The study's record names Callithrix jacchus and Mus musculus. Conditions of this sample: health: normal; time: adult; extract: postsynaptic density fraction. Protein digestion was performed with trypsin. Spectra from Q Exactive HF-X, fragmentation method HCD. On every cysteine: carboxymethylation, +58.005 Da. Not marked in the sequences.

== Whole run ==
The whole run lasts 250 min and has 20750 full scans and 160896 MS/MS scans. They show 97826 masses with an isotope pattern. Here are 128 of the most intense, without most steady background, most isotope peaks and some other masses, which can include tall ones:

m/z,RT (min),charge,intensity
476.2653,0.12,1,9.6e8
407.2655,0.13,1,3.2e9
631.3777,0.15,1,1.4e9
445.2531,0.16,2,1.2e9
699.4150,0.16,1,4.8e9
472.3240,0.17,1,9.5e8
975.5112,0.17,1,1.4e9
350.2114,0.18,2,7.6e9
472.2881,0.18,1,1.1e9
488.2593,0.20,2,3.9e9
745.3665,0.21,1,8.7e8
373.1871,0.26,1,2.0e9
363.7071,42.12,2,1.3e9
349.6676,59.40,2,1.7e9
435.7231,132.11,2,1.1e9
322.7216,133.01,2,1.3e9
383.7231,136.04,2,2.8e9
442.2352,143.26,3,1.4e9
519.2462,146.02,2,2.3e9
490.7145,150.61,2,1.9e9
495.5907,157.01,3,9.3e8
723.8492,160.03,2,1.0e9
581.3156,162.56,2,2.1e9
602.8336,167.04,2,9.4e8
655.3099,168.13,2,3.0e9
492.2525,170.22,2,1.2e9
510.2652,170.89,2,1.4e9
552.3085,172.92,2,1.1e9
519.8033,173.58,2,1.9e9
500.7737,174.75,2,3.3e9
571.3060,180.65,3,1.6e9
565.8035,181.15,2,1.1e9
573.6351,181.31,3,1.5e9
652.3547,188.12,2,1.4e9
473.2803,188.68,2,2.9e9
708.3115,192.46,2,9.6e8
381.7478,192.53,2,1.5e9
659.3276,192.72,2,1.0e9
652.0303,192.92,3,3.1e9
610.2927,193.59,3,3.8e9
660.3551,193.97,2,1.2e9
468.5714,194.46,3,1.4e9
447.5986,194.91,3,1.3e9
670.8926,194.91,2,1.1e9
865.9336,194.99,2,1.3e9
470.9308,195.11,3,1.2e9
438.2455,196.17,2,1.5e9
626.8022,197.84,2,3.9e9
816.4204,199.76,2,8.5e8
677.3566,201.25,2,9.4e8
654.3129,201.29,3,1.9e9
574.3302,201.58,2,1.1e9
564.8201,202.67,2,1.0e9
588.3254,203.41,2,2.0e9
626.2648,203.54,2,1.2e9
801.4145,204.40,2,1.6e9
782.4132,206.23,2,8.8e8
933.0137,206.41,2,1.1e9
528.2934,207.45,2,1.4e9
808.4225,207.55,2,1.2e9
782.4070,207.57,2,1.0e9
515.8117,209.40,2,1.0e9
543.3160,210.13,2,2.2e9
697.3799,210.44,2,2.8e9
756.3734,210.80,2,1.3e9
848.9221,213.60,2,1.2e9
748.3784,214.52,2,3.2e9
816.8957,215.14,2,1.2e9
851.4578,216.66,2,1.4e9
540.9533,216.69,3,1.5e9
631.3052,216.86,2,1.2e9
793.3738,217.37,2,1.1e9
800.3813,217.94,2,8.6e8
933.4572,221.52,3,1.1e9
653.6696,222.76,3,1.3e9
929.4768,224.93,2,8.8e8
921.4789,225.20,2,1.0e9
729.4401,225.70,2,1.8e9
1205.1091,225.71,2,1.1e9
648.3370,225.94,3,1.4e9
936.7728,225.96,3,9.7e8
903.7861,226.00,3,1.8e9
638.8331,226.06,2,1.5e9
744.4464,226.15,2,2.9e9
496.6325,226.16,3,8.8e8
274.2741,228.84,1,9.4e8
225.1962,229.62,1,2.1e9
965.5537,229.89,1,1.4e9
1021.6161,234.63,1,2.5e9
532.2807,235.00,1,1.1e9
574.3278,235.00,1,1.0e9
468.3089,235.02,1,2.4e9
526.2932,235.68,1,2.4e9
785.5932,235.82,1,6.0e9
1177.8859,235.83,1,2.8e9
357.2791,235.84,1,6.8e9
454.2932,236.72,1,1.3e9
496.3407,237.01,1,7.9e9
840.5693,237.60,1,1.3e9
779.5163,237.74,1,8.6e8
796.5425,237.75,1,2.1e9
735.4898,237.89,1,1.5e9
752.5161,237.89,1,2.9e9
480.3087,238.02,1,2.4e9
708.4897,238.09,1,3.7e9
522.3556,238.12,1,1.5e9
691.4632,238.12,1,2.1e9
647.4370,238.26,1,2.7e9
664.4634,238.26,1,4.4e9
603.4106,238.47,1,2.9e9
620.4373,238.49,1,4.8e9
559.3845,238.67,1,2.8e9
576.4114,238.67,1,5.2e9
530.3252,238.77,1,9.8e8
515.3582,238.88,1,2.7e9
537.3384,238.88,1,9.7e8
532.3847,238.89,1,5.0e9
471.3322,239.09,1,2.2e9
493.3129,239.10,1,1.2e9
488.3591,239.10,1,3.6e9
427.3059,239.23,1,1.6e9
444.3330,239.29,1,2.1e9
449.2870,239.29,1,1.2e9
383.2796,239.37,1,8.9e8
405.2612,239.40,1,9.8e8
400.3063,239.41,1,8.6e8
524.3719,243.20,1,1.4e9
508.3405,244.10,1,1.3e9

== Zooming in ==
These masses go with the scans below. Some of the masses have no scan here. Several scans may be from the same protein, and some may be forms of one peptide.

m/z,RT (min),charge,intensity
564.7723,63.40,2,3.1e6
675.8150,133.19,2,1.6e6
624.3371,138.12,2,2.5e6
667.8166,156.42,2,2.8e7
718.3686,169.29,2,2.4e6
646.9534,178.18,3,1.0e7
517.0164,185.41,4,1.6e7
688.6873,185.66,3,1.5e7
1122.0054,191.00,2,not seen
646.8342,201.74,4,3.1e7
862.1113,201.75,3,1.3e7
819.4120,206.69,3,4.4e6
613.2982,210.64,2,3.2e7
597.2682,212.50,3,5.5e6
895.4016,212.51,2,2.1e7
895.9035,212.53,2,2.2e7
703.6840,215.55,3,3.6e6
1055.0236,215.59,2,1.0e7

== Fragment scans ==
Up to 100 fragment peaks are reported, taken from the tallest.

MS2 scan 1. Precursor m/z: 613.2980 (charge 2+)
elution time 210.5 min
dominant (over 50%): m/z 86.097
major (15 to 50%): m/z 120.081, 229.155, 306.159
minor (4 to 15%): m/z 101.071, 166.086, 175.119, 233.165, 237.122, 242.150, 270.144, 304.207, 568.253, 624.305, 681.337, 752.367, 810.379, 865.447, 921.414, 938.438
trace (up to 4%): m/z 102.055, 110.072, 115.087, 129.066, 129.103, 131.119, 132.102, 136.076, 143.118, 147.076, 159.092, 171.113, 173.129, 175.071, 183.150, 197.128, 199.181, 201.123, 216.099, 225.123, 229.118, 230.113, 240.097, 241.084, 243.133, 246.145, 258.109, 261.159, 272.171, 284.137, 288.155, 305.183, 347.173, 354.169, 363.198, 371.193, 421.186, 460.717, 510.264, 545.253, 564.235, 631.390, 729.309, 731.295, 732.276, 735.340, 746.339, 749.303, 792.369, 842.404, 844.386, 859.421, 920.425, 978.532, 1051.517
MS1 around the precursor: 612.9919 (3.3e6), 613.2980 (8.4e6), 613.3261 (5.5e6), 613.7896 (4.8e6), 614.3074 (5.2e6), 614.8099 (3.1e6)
Fragment matches:
175.119  y1 +R
306.159  y2 +M
421.186  y3 +D
568.253  y4 +F
681.337  y5 +L
810.379  y6 +E
938.438  y7 +Q
1051.517  y8 +I
175.071  b2 +SS
288.155  b3 +I
545.253  b5 +QE
920.425  b8 +LFD
792.369  y6-H2O
921.414  y7-NH3
460.717  y7-H2O²⁺
270.144  b3-H2O
147.076  a2
173.129  internal SI-CO
201.123  internal SI
225.123  internal EL-H2O
230.113  internal QE-CO
233.165  internal LF-CO
240.097  internal QE-H2O
242.150  internal IQ
243.133  internal EL
258.109  internal QE
261.159  internal LF
371.193  internal IQE
86.097  imm. L/I
101.071  imm. Q
102.055  imm. E
120.081  imm. F
Proposed peptide: SSIQELFDMR
Certainty: very high
Protein: Microtubule-associated protein (MAP2, U3CWC0)

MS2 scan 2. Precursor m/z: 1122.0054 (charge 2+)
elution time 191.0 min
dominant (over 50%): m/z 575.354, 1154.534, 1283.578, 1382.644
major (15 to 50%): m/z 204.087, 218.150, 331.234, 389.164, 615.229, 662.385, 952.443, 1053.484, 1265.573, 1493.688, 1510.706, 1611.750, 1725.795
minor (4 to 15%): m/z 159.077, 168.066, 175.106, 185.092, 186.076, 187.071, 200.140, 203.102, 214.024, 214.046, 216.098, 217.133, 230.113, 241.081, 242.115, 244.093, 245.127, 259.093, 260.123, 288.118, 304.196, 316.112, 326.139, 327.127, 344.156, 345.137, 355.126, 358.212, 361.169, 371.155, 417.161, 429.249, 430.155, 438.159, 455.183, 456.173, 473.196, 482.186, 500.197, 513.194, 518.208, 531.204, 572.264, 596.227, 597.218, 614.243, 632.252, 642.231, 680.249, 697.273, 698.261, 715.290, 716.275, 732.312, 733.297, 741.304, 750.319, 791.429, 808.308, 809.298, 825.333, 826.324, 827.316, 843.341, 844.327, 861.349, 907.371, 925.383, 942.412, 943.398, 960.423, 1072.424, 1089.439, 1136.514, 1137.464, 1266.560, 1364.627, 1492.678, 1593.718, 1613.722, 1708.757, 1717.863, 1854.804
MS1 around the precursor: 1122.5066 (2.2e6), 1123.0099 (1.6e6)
Fragment matches:
218.150  y2 +AK
331.234  y3 +L
575.354  y5 +PF
662.385  y6 +S
791.429  y7 +E
952.443  y8 +C
1053.484  y9 +T
1154.534  y10 +T
1283.578  y11 +E
1382.644  y12 +V
1510.706  y13 +Q
1611.750  y14 +T
1725.795  y15 +N
203.102  b2 +TT
260.123  b3 +G
389.164  b4 +E
518.208  b5 +E
632.252  b6 +N
733.297  b7 +T
861.349  b8 +Q
960.423  b9 +V
200.140  y2-H2O
1265.573  y11-H2O
1266.560  y11-NH3
1364.627  y12-H2O
1493.688  y13-NH3
1708.757  y15-NH3
185.092  b2-H2O
242.115  b3-H2O
371.155  b4-H2O
500.197  b5-H2O
614.243  b6-H2O
615.229  b6-NH3
715.290  b7-H2O
716.275  b7-NH3
843.341  b8-H2O
844.327  b8-NH3
942.412  b9-H2O
943.398  b9-NH3
175.106  a2
361.169  a4
159.077  internal TG
187.071  internal GE
216.098  internal NT
217.133  internal PF-CO
230.113  internal TQ
241.081  internal EE-H2O
244.093  internal EN
245.127  internal PF
259.093  internal EE
288.118  internal TGE
316.112  internal GEE
327.127  internal ENT-H2O
344.156  internal NTQ
345.137  internal ENT
358.212  internal PFL
417.161  internal TGEE
429.249  internal PFLA
430.155  internal GEEN
473.196  internal ENTQ
Proposed peptide: TTGEENTQVETTCESPFLAK
Certainty: very high
Protein: Microtubule-associated protein (MAP2, U3CWC0)

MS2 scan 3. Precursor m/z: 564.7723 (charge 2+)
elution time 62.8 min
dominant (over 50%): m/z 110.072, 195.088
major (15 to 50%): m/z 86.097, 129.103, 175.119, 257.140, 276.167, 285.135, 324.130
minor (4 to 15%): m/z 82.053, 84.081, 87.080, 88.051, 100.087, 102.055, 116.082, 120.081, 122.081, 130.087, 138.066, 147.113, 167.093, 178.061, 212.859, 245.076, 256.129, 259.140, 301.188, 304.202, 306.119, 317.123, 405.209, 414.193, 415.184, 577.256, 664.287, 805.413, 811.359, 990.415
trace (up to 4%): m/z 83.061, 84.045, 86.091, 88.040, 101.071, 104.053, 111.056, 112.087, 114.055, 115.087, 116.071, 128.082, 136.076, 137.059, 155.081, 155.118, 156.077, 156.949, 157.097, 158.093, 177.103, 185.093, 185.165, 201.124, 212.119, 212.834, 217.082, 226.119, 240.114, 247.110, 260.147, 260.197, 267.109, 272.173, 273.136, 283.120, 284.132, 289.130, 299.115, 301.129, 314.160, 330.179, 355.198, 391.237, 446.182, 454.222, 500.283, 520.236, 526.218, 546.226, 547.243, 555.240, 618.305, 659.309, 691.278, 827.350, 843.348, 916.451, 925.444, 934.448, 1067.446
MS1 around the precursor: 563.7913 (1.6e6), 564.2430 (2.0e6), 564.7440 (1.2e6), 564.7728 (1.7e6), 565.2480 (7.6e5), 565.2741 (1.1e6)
Fragment matches:
147.113  y1 +K
260.197  y2 +L
391.237  y3 +M
805.413  y7
934.448  y8 +E
195.088  b2 +GH
324.130  b3 +E
129.103  y1-H2O
130.087  y1-NH3
916.451  y8-H2O
306.119  b3-H2O
167.093  a2
415.184  internal PTTD
546.226  internal PTTDM
659.309  internal PTTDML
84.045  imm. E-H2O
84.081  imm. K-NH3
86.097  imm. L/I
88.040  imm. D
102.055  imm. E
104.053  imm. M
110.072  imm. H
Proposed peptide: GHEPTTDMLK
Certainty: very high
Protein: Microtubule-associated protein (MAP2, U3CWC0)

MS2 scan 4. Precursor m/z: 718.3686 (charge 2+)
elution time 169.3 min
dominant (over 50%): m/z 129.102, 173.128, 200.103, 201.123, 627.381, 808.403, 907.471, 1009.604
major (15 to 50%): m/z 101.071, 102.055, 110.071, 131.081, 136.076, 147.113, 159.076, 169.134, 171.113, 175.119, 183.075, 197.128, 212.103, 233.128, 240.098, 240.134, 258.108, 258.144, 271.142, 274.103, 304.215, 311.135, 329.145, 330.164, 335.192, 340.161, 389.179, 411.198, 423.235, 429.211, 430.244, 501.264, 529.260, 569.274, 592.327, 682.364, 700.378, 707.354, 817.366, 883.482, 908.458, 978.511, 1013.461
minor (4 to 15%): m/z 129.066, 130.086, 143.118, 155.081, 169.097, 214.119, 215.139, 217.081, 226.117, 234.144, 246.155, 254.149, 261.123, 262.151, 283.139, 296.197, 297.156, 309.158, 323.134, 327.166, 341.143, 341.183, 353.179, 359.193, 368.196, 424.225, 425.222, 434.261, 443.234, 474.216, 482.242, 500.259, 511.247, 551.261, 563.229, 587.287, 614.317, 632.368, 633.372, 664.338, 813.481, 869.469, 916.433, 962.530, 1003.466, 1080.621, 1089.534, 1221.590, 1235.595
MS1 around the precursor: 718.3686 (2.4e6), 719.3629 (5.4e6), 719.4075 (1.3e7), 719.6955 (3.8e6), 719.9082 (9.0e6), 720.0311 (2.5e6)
Fragment matches:
147.113  y1 +K
234.144  y2 +S
335.192  y3 +T
434.261  y4 +V
592.327  y6 +SA
707.354  y7 +D
808.403  y8 +T
907.471  y9 +V
978.511  y10 +A
201.123  b2 +SL
330.164  b3 +E
529.260  b5 +QA
129.102  y1-H2O
130.086  y1-NH3
1089.534  y11-NH3
511.247  b5-H2O
173.128  a2
501.264  a5
240.134  internal SAV-H2O
258.144  internal SAV
274.103  internal DSA
311.135  internal EQA-H2O
329.145  internal EQA
359.193  internal SAVT
101.071  imm. Q
102.055  imm. E
Proposed peptide: SLEQAVTDSAVTSK
Certainty: very high
Protein: Microtubule-associated protein (MAP2, U3CWC0)

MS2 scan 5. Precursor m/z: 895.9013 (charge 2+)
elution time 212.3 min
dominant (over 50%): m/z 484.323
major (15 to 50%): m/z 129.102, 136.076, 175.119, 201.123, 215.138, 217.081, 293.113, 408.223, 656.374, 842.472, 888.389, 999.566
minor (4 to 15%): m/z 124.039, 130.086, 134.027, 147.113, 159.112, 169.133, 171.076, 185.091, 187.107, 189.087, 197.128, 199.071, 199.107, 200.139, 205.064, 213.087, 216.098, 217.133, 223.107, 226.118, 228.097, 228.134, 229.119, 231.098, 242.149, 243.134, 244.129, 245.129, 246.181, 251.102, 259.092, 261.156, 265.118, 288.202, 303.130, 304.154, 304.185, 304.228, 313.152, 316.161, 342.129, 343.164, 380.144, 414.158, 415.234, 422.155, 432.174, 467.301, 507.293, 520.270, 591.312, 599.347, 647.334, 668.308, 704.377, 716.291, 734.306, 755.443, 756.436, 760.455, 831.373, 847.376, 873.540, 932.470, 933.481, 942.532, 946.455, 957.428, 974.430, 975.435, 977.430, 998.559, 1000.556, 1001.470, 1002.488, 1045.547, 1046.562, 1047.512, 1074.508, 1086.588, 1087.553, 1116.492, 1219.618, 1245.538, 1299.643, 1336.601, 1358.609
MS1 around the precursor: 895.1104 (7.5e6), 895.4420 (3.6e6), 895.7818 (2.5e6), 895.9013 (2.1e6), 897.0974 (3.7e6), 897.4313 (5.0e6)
Fragment matches:
147.113  y1 +K
261.156  y2 +N
408.223  y3 +F
507.293  y4 +V
668.308  y5 +C
831.373  y6 +Y
888.389  y7 +G
1001.470  y8 +L
1116.492  y9 +D
1245.538  y10 +E
1358.609  y11 +L
217.081  b2 +TD
432.174  b4 +SQ
129.102  y1-H2O
130.086  y1-NH3
244.129  y2-NH3
199.071  b2-H2O
414.158  b4-H2O
189.087  a2
136.076  imm. Y
Proposed peptide: TDSQLEDLGYCVFNK with an M+1 precursor
Certainty: very high
Protein: Microtubule-associated protein (MAP2, U3CWC0)

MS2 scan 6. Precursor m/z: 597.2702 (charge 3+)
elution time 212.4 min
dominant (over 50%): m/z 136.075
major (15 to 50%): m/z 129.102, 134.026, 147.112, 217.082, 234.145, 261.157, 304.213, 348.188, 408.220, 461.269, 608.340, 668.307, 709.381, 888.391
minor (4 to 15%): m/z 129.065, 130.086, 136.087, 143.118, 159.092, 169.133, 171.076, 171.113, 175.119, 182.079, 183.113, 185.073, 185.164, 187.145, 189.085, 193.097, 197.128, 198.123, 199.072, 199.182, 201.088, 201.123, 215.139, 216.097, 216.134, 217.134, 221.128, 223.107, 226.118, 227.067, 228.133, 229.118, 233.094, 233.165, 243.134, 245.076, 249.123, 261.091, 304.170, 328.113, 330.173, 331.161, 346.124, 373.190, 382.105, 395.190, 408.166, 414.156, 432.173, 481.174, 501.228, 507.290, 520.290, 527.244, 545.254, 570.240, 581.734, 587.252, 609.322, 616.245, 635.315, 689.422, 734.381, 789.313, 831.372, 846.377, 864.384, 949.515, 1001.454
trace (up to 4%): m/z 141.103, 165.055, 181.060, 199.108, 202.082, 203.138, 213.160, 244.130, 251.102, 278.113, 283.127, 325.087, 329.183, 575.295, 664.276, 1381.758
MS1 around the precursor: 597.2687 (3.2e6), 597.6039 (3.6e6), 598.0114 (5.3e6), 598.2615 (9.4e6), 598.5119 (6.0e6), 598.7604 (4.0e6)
Fragment matches:
147.112  y1 +K
261.157  y2 +N
408.220  y3 +F
507.290  y4 +V
668.307  y5 +C
831.372  y6 +Y
888.391  y7 +G
217.082  b2 +TD
432.173  b4 +SQ
545.254  b5 +L
789.313  b7 +ED
129.102  y1-H2O
130.086  y1-NH3
244.130  y2-NH3
199.072  b2-H2O
414.156  b4-H2O
527.244  b5-H2O
189.085  a2
329.183  internal SQL
382.105  internal GYC
481.174  internal GYCV
136.075  imm. Y
Proposed peptide: TDSQLEDLGYCVFNK
Certainty: very high
Protein: Microtubule-associated protein (MAP2, U3CWC0)

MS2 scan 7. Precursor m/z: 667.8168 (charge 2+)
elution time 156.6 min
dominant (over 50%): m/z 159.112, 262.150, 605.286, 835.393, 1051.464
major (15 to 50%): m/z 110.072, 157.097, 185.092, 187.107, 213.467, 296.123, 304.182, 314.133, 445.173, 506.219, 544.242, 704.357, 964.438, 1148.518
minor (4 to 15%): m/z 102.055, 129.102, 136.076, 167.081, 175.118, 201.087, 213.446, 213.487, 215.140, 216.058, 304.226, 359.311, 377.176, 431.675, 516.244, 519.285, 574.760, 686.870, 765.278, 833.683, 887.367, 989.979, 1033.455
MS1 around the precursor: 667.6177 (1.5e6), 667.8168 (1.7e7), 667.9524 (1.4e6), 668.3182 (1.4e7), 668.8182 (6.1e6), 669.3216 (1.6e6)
Fragment matches:
175.118  y1 +R
262.150  y2 +S
377.176  y3 +D
506.219  y4 +E
605.286  y5 +V
704.357  y6 +V
835.393  y7 +M
964.438  y8 +E
1051.464  y9 +S
1148.518  y10 +P
574.760  y10²⁺
187.107  b2 +SV
1033.455  y9-H2O
159.112  a2
157.097  internal PS-CO
167.081  internal PS-H2O
185.092  internal PS
296.123  internal PSE-H2O
314.133  internal PSE
445.173  internal PSEM
544.242  internal PSEMV
102.055  imm. E
Proposed peptide: SVPSEMVVEDSR
Certainty: very high
Protein: Microtubule-associated protein (MAP2, U3CWC0)

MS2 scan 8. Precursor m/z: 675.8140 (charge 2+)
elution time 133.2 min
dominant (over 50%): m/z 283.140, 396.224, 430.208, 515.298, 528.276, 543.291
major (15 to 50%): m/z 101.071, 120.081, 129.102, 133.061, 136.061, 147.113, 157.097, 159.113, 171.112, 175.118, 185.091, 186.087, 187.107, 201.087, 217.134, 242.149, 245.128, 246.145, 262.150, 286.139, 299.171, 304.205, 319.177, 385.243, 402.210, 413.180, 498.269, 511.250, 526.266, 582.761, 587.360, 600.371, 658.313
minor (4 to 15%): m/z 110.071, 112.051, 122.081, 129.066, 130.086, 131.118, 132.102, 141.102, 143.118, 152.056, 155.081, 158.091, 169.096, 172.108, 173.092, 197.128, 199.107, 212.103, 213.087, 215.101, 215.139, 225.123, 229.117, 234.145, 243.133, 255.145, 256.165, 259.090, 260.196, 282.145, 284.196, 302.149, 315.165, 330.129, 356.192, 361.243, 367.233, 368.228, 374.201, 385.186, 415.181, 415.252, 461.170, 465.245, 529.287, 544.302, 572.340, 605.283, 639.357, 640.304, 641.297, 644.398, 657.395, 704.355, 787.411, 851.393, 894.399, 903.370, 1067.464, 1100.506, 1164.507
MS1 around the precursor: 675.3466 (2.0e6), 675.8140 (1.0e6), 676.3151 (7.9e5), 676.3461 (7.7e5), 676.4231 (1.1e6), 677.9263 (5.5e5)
Compared with scan 7, this peptide measures about 15.99 Da heavier. The peaks in common include scan 7's b2, y1, y2, y5 and y6. Shifted by that mass, divided by the ion's charge: that scan's y7 to 851.393, y9 to 1067.464, y10 to 1164.507, y10²⁺ to 582.761.
Fragment matches:
175.118  y1 +R
262.150  y2 +S
605.283  y5 +VED
704.355  y6 +V
851.393  y7 +M[+15.9949]
1067.464  y9 +SE
1164.507  y10 +P
582.761  y10²⁺
187.107  b2 +SV
158.091  y1-NH3
169.096  b2-H2O
159.113  a2
256.165  a3
Proposed peptide: SVPSEM[+15.9949]VVEDSR
Certainty: high
Protein: Microtubule-associated protein (MAP2, U3CWC0)

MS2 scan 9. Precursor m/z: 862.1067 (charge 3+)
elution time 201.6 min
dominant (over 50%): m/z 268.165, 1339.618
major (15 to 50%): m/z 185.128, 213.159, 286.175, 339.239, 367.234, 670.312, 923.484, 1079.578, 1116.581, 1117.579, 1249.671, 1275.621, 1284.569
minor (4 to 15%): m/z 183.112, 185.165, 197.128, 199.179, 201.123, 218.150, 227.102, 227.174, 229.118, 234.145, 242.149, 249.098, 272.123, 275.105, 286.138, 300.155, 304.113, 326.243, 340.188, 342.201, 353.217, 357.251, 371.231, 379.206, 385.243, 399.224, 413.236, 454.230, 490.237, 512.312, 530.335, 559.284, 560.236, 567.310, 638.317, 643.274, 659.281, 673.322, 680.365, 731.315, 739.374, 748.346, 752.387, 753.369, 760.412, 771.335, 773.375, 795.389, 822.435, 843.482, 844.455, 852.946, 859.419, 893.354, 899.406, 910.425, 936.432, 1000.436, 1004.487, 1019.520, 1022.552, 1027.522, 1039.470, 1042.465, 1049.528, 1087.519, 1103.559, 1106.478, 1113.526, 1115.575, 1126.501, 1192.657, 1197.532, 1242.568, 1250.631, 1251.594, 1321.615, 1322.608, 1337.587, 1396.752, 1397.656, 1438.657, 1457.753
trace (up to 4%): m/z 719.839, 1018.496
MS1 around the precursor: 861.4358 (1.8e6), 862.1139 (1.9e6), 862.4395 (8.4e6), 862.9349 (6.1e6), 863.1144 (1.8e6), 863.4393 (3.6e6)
Fragment matches:
218.150  y2 +AK
530.335  y5 +QAL
822.435  y7 +YE
923.484  y8 +T
1022.552  y9 +V
1079.578  y10 +G
1192.657  y11 +L
1249.671  y12 +G
1396.752  y13 +F
731.315  b7
859.419  b8 +K
1087.519  b10 +VE
753.369  b14²⁺
201.123  y2-NH3
385.243  y4-NH3
773.375  b15-NH3²⁺
Proposed peptide: KTEEAGDKVETFGLGVTYEQALAK
Certainty: high
Protein: Microtubule-associated protein (MAP2, U3CWC0)
Apparently also in the isolation window: ALTVPELTQQM[+15.9949]FDSK (2+, m/z 862.43): b2 185.128, y2 234.145, b3 286.175, y5 643.274, y6 771.335, y8 1000.436, y9 1113.526, y10 1242.568, y11 1339.618

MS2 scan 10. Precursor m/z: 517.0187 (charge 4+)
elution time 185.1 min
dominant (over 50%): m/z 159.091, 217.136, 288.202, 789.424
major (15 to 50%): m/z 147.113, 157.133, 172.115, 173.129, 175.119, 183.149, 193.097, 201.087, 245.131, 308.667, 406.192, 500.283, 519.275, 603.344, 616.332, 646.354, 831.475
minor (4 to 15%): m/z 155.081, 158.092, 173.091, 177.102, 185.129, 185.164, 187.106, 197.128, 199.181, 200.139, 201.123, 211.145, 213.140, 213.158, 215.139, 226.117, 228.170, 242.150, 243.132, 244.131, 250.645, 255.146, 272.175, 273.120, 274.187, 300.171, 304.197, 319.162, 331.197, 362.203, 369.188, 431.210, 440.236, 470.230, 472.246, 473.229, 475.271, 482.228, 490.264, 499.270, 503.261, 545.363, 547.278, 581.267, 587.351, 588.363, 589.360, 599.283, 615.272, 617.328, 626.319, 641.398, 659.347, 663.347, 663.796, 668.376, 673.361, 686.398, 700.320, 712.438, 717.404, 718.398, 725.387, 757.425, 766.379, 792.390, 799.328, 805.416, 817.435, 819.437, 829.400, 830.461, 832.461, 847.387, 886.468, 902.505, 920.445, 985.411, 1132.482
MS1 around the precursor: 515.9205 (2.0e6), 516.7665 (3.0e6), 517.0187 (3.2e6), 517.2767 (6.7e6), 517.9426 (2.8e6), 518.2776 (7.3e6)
Fragment matches:
147.113  y1 +K
319.162  y3 +GD
406.192  y4 +S
519.275  y5 +I
616.332  y6 +P
308.667  y6²⁺
228.170  b2 +VK
472.246  b4 +DE
805.416  b7 +FSV
920.445  b8 +D
244.131  y2-H2O
211.145  b2-NH3
Proposed peptide: VKDEFSVDKEASLPISGDK with an M+1 precursor
Certainty: high
Protein: Microtubule-associated protein (MAP2, U3CWC0)

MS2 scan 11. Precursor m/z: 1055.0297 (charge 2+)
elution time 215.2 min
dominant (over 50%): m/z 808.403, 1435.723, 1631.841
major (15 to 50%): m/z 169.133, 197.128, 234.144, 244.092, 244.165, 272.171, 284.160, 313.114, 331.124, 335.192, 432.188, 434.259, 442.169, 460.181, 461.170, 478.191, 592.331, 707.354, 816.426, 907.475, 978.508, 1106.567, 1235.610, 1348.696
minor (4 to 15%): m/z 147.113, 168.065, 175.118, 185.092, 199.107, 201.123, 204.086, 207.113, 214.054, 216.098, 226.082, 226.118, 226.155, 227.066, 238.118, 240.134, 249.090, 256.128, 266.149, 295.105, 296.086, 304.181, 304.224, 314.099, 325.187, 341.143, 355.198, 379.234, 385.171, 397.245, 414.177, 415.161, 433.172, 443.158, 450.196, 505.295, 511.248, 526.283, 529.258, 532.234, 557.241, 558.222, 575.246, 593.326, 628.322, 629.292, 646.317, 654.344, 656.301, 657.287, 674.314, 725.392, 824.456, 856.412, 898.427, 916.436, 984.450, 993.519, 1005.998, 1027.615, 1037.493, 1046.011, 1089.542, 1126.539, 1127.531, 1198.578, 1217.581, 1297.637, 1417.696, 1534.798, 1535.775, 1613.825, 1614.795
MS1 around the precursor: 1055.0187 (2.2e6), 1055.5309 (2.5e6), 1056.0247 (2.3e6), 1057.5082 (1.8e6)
Relative to scan 4, the neutral mass is about 673.32 Da heavier. Recurring here: that scan's y2, y3, y4, y6, y7, y8, y9 and y10.
Fragment matches:
147.113  y1 +K
234.144  y2 +S
335.192  y3 +T
434.259  y4 +V
505.295  y5 +A
592.331  y6 +S
707.354  y7 +D
808.403  y8 +T
907.475  y9 +V
978.508  y10 +A
1106.567  y11 +Q
1235.610  y12 +E
1348.696  y13 +L
1435.723  y14 +S
1534.798  y15 +V
1631.841  y16 +P
816.426  y16²⁺
244.092  b2 +QD
331.124  b3 +S
478.191  b4 +F
575.246  b5 +P
674.314  b6 +V
1089.542  y11-NH3
1613.825  y16-H2O
226.082  b2-H2O
227.066  b2-NH3
313.114  b3-H2O
314.099  b3-NH3
460.181  b4-H2O
461.170  b4-NH3
558.222  b5-NH3
656.301  b6-H2O
657.287  b6-NH3
856.412  b8-H2O
216.098  a2
450.196  a4
646.317  a6
1046.011  p-H2O²⁺
169.133  internal PV-CO
197.128  internal PV
201.123  internal SL
266.149  internal PVS-H2O
284.160  internal PVS
397.245  internal PVSL
526.283  internal PVSLE
654.344  internal PVSLEQ
Proposed peptide: QDSFPVSLEQAVTDSAVTSK
Certainty: high
Protein: Microtubule-associated protein (MAP2, U3CWC0)

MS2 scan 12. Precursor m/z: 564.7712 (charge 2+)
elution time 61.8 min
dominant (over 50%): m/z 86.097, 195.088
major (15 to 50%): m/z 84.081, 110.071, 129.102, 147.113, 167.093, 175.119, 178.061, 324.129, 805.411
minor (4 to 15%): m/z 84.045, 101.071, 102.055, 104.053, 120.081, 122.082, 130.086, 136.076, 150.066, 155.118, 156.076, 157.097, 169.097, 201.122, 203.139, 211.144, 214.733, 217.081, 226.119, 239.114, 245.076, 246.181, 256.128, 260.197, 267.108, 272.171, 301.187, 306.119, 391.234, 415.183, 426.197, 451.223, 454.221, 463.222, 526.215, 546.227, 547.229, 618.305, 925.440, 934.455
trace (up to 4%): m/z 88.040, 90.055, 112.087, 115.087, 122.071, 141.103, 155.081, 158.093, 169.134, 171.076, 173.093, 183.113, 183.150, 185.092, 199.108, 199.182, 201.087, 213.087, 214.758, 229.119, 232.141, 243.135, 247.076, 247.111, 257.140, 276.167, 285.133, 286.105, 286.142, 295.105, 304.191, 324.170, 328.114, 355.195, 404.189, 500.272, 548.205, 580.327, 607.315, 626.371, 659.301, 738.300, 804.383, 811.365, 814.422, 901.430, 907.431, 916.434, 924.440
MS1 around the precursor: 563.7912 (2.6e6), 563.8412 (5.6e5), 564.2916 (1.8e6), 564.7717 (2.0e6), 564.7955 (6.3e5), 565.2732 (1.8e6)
The same precursor as scan 3. Recurring here: that scan's b2, b3, y1, y2, y3, y7 and y8.
Fragment matches:
147.113  y1 +K
260.197  y2 +L
391.234  y3 +M
607.315  y5 +TD
805.411  y7 +PT
934.455  y8 +E
195.088  b2 +GH
324.129  b3 +E
738.300  b7
129.102  y1-H2O
130.086  y1-NH3
916.434  y8-H2O
306.119  b3-H2O
167.093  a2
199.108  internal PT
217.081  internal TD
239.114  internal HE-CO
247.076  internal DM
267.108  internal HE
415.183  internal PTTD
659.301  internal PTTDML
84.045  imm. E-H2O
84.081  imm. K-NH3
86.097  imm. L/I
88.040  imm. D
102.055  imm. E
104.053  imm. M
110.071  imm. H
Proposed peptide: GHEPTTDMLK
Certainty: very high
Protein: Microtubule-associated protein (MAP2, U3CWC0)

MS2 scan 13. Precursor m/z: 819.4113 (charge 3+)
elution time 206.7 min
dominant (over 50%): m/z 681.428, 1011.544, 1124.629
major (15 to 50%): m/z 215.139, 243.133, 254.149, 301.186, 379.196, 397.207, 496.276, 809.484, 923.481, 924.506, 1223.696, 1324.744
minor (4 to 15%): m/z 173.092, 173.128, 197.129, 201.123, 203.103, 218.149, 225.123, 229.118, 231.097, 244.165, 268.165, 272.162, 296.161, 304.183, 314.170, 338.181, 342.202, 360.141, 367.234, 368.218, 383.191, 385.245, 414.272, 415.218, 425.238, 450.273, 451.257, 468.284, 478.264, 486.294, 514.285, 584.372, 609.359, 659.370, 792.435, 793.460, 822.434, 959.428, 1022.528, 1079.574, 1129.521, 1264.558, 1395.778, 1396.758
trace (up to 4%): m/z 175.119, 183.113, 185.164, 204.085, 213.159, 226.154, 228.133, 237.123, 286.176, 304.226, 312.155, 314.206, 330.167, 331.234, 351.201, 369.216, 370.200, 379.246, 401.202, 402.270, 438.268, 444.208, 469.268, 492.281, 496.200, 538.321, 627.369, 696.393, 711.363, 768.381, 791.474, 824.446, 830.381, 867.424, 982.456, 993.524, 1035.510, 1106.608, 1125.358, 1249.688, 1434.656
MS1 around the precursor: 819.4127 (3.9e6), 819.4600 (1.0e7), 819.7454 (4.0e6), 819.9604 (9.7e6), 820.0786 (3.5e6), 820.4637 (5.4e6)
Relative to scan 9, the neutral mass is about 128.09 Da lighter. Recurring here: that scan's y2, y7, y8, y10, y12 and y13. Shifted by that mass: scan 9's b10 to 959.428 (b9 here).
Fragment matches:
218.149  y2 +AK
331.234  y3 +L
402.270  y4 +A
659.370  y6 +EQ
822.434  y7 +Y
923.481  y8 +T
1079.574  y10 +GV
1249.688  y12 +GL
1396.758  y13 +F
231.097  b2 +TE
360.141  b3 +E
830.381  b8
959.428  b9 +E
1264.558  b12 +TFG
1434.656  b14 +LG
201.123  y2-NH3
314.206  y3-NH3
385.245  y4-NH3
203.103  a2
Proposed peptide: TEEAGDKVETFGLGVTYEQALAK
Certainty: high
Protein: Microtubule-associated protein (MAP2, U3CWC0)
Apparently also in the isolation window: ELATVLSDQPGLLGPK (2+, m/z 819.46): b2 243.133, y2 244.165, y3 301.186, b3 314.170, y4 414.272, b4 415.218, b5 514.285, y6 584.372, b6 627.369, y7 681.428, y8 809.484, y9 924.506, y10 1011.544, y11 1124.629, y12 1223.696, y13 1324.744, y14 1395.778

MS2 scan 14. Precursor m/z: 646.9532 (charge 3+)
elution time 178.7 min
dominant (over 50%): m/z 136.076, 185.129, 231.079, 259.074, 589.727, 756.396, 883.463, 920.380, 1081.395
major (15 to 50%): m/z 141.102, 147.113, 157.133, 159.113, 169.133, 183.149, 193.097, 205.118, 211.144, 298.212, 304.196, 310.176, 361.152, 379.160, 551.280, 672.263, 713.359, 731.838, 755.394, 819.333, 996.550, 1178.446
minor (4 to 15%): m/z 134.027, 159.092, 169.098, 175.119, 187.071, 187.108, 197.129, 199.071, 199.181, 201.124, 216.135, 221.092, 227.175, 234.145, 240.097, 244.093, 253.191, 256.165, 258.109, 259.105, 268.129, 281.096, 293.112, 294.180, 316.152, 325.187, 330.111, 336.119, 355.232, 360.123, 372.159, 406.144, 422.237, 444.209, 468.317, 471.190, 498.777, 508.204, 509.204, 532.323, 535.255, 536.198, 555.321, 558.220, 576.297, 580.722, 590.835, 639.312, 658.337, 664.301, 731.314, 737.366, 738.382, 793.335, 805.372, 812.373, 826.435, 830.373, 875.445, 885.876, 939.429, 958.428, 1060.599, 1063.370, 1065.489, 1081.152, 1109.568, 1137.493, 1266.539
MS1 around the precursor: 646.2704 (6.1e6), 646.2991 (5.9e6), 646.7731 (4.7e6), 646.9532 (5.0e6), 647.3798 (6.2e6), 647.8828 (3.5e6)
Fragment matches:
147.113  y1 +K
535.255  y4 +QME
268.129  y4²⁺
664.301  y5 +E
793.335  y6 +E
1137.493  y9 +SKE
1266.539  y10 +E
731.838  y12²⁺ +PV
805.372  y13²⁺ +F
885.876  y14²⁺ +C
169.098  b2 +AP
330.111  b3 +C
141.102  a2
Proposed peptide: APCFPVESKEEEQMEK
Certainty: high
Protein: Microtubule-associated protein (MAP2, U3CWC0)
Apparently also in the isolation window: LPCTFNSCYK (2+, m/z 646.27): b2 211.144, y2 310.176, b3 372.159, y3 471.190, y4 558.220, y5 672.263, y6 819.333, y7 920.380, y8 1081.395, y9 1178.446

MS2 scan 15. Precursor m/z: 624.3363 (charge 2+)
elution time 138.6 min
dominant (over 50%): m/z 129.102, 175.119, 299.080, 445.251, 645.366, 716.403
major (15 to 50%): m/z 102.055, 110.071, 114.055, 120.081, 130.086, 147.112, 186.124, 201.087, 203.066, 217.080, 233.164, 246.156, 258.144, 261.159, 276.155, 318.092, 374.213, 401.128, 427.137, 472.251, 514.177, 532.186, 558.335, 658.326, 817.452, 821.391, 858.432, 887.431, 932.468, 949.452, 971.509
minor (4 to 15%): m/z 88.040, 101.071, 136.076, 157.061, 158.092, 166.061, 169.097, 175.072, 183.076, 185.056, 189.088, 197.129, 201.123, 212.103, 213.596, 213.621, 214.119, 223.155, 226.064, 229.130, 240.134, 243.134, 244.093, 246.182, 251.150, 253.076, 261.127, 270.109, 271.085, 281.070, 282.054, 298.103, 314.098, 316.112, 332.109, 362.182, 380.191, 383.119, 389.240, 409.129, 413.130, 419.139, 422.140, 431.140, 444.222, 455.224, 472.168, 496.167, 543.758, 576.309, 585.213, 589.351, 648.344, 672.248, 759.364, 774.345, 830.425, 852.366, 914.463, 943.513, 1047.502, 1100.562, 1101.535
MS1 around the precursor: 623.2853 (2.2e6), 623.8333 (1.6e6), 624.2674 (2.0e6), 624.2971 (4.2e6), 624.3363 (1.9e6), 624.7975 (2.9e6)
Fragment matches:
147.112  y1 +K
276.155  y2 +E
389.240  y3 +L
589.351  y5 +TV
817.452  y7 +LD
658.326  b6
759.364  b7 +T
380.191  b7²⁺
858.432  b8 +V
971.509  b9 +L
1100.562  b10 +E
129.102  y1-H2O
130.086  y1-NH3
258.144  y2-H2O
88.040  imm. D
102.055  imm. E
Proposed peptide: ASDRLDTVLEK with an M+1 precursor
Certainty: moderate
Protein: Microtubule-associated protein (MAP2, U3CWC0), if the peptide is right

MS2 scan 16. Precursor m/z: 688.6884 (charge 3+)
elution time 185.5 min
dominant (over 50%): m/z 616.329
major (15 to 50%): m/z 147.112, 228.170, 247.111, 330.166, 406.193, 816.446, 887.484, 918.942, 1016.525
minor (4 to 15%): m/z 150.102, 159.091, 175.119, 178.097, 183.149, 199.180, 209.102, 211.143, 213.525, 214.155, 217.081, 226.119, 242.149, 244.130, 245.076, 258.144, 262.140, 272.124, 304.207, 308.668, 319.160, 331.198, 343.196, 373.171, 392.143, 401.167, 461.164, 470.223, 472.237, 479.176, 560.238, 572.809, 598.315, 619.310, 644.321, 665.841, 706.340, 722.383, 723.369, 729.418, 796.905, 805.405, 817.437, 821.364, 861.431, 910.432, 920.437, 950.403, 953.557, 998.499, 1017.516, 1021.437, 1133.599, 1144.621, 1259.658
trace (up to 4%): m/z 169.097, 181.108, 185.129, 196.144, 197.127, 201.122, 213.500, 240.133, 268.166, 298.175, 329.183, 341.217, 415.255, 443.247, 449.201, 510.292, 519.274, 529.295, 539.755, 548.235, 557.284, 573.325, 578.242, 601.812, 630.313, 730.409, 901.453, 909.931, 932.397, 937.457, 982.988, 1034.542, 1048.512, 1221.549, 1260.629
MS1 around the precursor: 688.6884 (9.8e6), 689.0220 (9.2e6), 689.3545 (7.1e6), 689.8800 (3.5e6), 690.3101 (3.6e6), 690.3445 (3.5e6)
Fragment matches:
147.112  y1 +K
262.140  y2 +D
319.160  y3 +G
406.193  y4 +S
519.274  y5 +I
616.329  y6 +P
308.668  y6²⁺
729.418  y7 +L
816.446  y8 +S
887.484  y9 +A
1016.525  y10 +E
1144.621  y11 +K
572.809  y11²⁺
1259.658  y12 +D
723.369  y14²⁺ +SV
796.905  y15²⁺ +F
861.431  y16²⁺ +E
918.942  y17²⁺ +D
982.988  y18²⁺ +K
228.170  b2 +VK
343.196  b3 +D
472.237  b4 +E
619.310  b5 +F
706.340  b6 +S
805.405  b7 +V
920.437  b8 +D
1048.512  b9 +K
244.130  y2-H2O
598.315  y6-H2O
998.499  y10-H2O
909.931  y17-H2O²⁺
910.432  y17-NH3²⁺
211.143  b2-NH3
201.122  internal SL
217.081  internal DE-CO
240.133  internal KE-H2O
245.076  internal DE
258.144  internal KE
298.175  internal SLP
329.183  internal KEA
373.171  internal KDE
392.143  internal DEF
449.201  internal FSVD
470.223  internal PISGD
479.176  internal DEFS
Proposed peptide: VKDEFSVDKEASLPISGDK
Certainty: very high
Protein: Microtubule-associated protein (MAP2, U3CWC0)

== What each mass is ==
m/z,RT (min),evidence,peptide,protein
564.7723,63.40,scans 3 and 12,GHEPTTDMLK,MAP2
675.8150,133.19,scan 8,SVPSEM[+15.9949]VVEDSR,MAP2
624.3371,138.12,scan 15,ASDRLDTVLEK with an M+1 precursor (uncertain),"MAP2, if the peptide is right"
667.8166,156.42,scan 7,SVPSEMVVEDSR,MAP2
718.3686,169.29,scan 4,SLEQAVTDSAVTSK,MAP2
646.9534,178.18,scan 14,APCFPVESKEEEQMEK,MAP2
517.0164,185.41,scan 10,VKDEFSVDKEASLPISGDK with an M+1 precursor,MAP2
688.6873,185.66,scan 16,VKDEFSVDKEASLPISGDK,MAP2
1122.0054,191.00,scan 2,TTGEENTQVETTCESPFLAK,MAP2
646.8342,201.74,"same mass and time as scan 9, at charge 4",KTEEAGDKVETFGLGVTYEQALAK,MAP2
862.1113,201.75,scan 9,KTEEAGDKVETFGLGVTYEQALAK,MAP2
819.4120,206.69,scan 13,TEEAGDKVETFGLGVTYEQALAK,MAP2
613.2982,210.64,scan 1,SSIQELFDMR,MAP2
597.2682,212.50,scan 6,TDSQLEDLGYCVFNK,MAP2
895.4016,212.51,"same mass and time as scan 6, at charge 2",TDSQLEDLGYCVFNK,MAP2
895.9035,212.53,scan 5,TDSQLEDLGYCVFNK with an M+1 precursor,MAP2
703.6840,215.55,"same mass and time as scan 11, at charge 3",QDSFPVSLEQAVTDSAVTSK,MAP2
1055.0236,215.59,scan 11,QDSFPVSLEQAVTDSAVTSK,MAP2

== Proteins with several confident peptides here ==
- Scans 1, 2, 3, 4, 5, 6, 7, 8, 9, 10, 11, 12, 13, 14 and 16: 11 peptides of Microtubule-associated protein (MAP2, U3CWC0). These scans cover residues 485-514, 530-539, 755-770, 773-792, 832-843, 859-873, 924-942 and 978-1001 of its 1830 residues. Scan 15 may belong here too.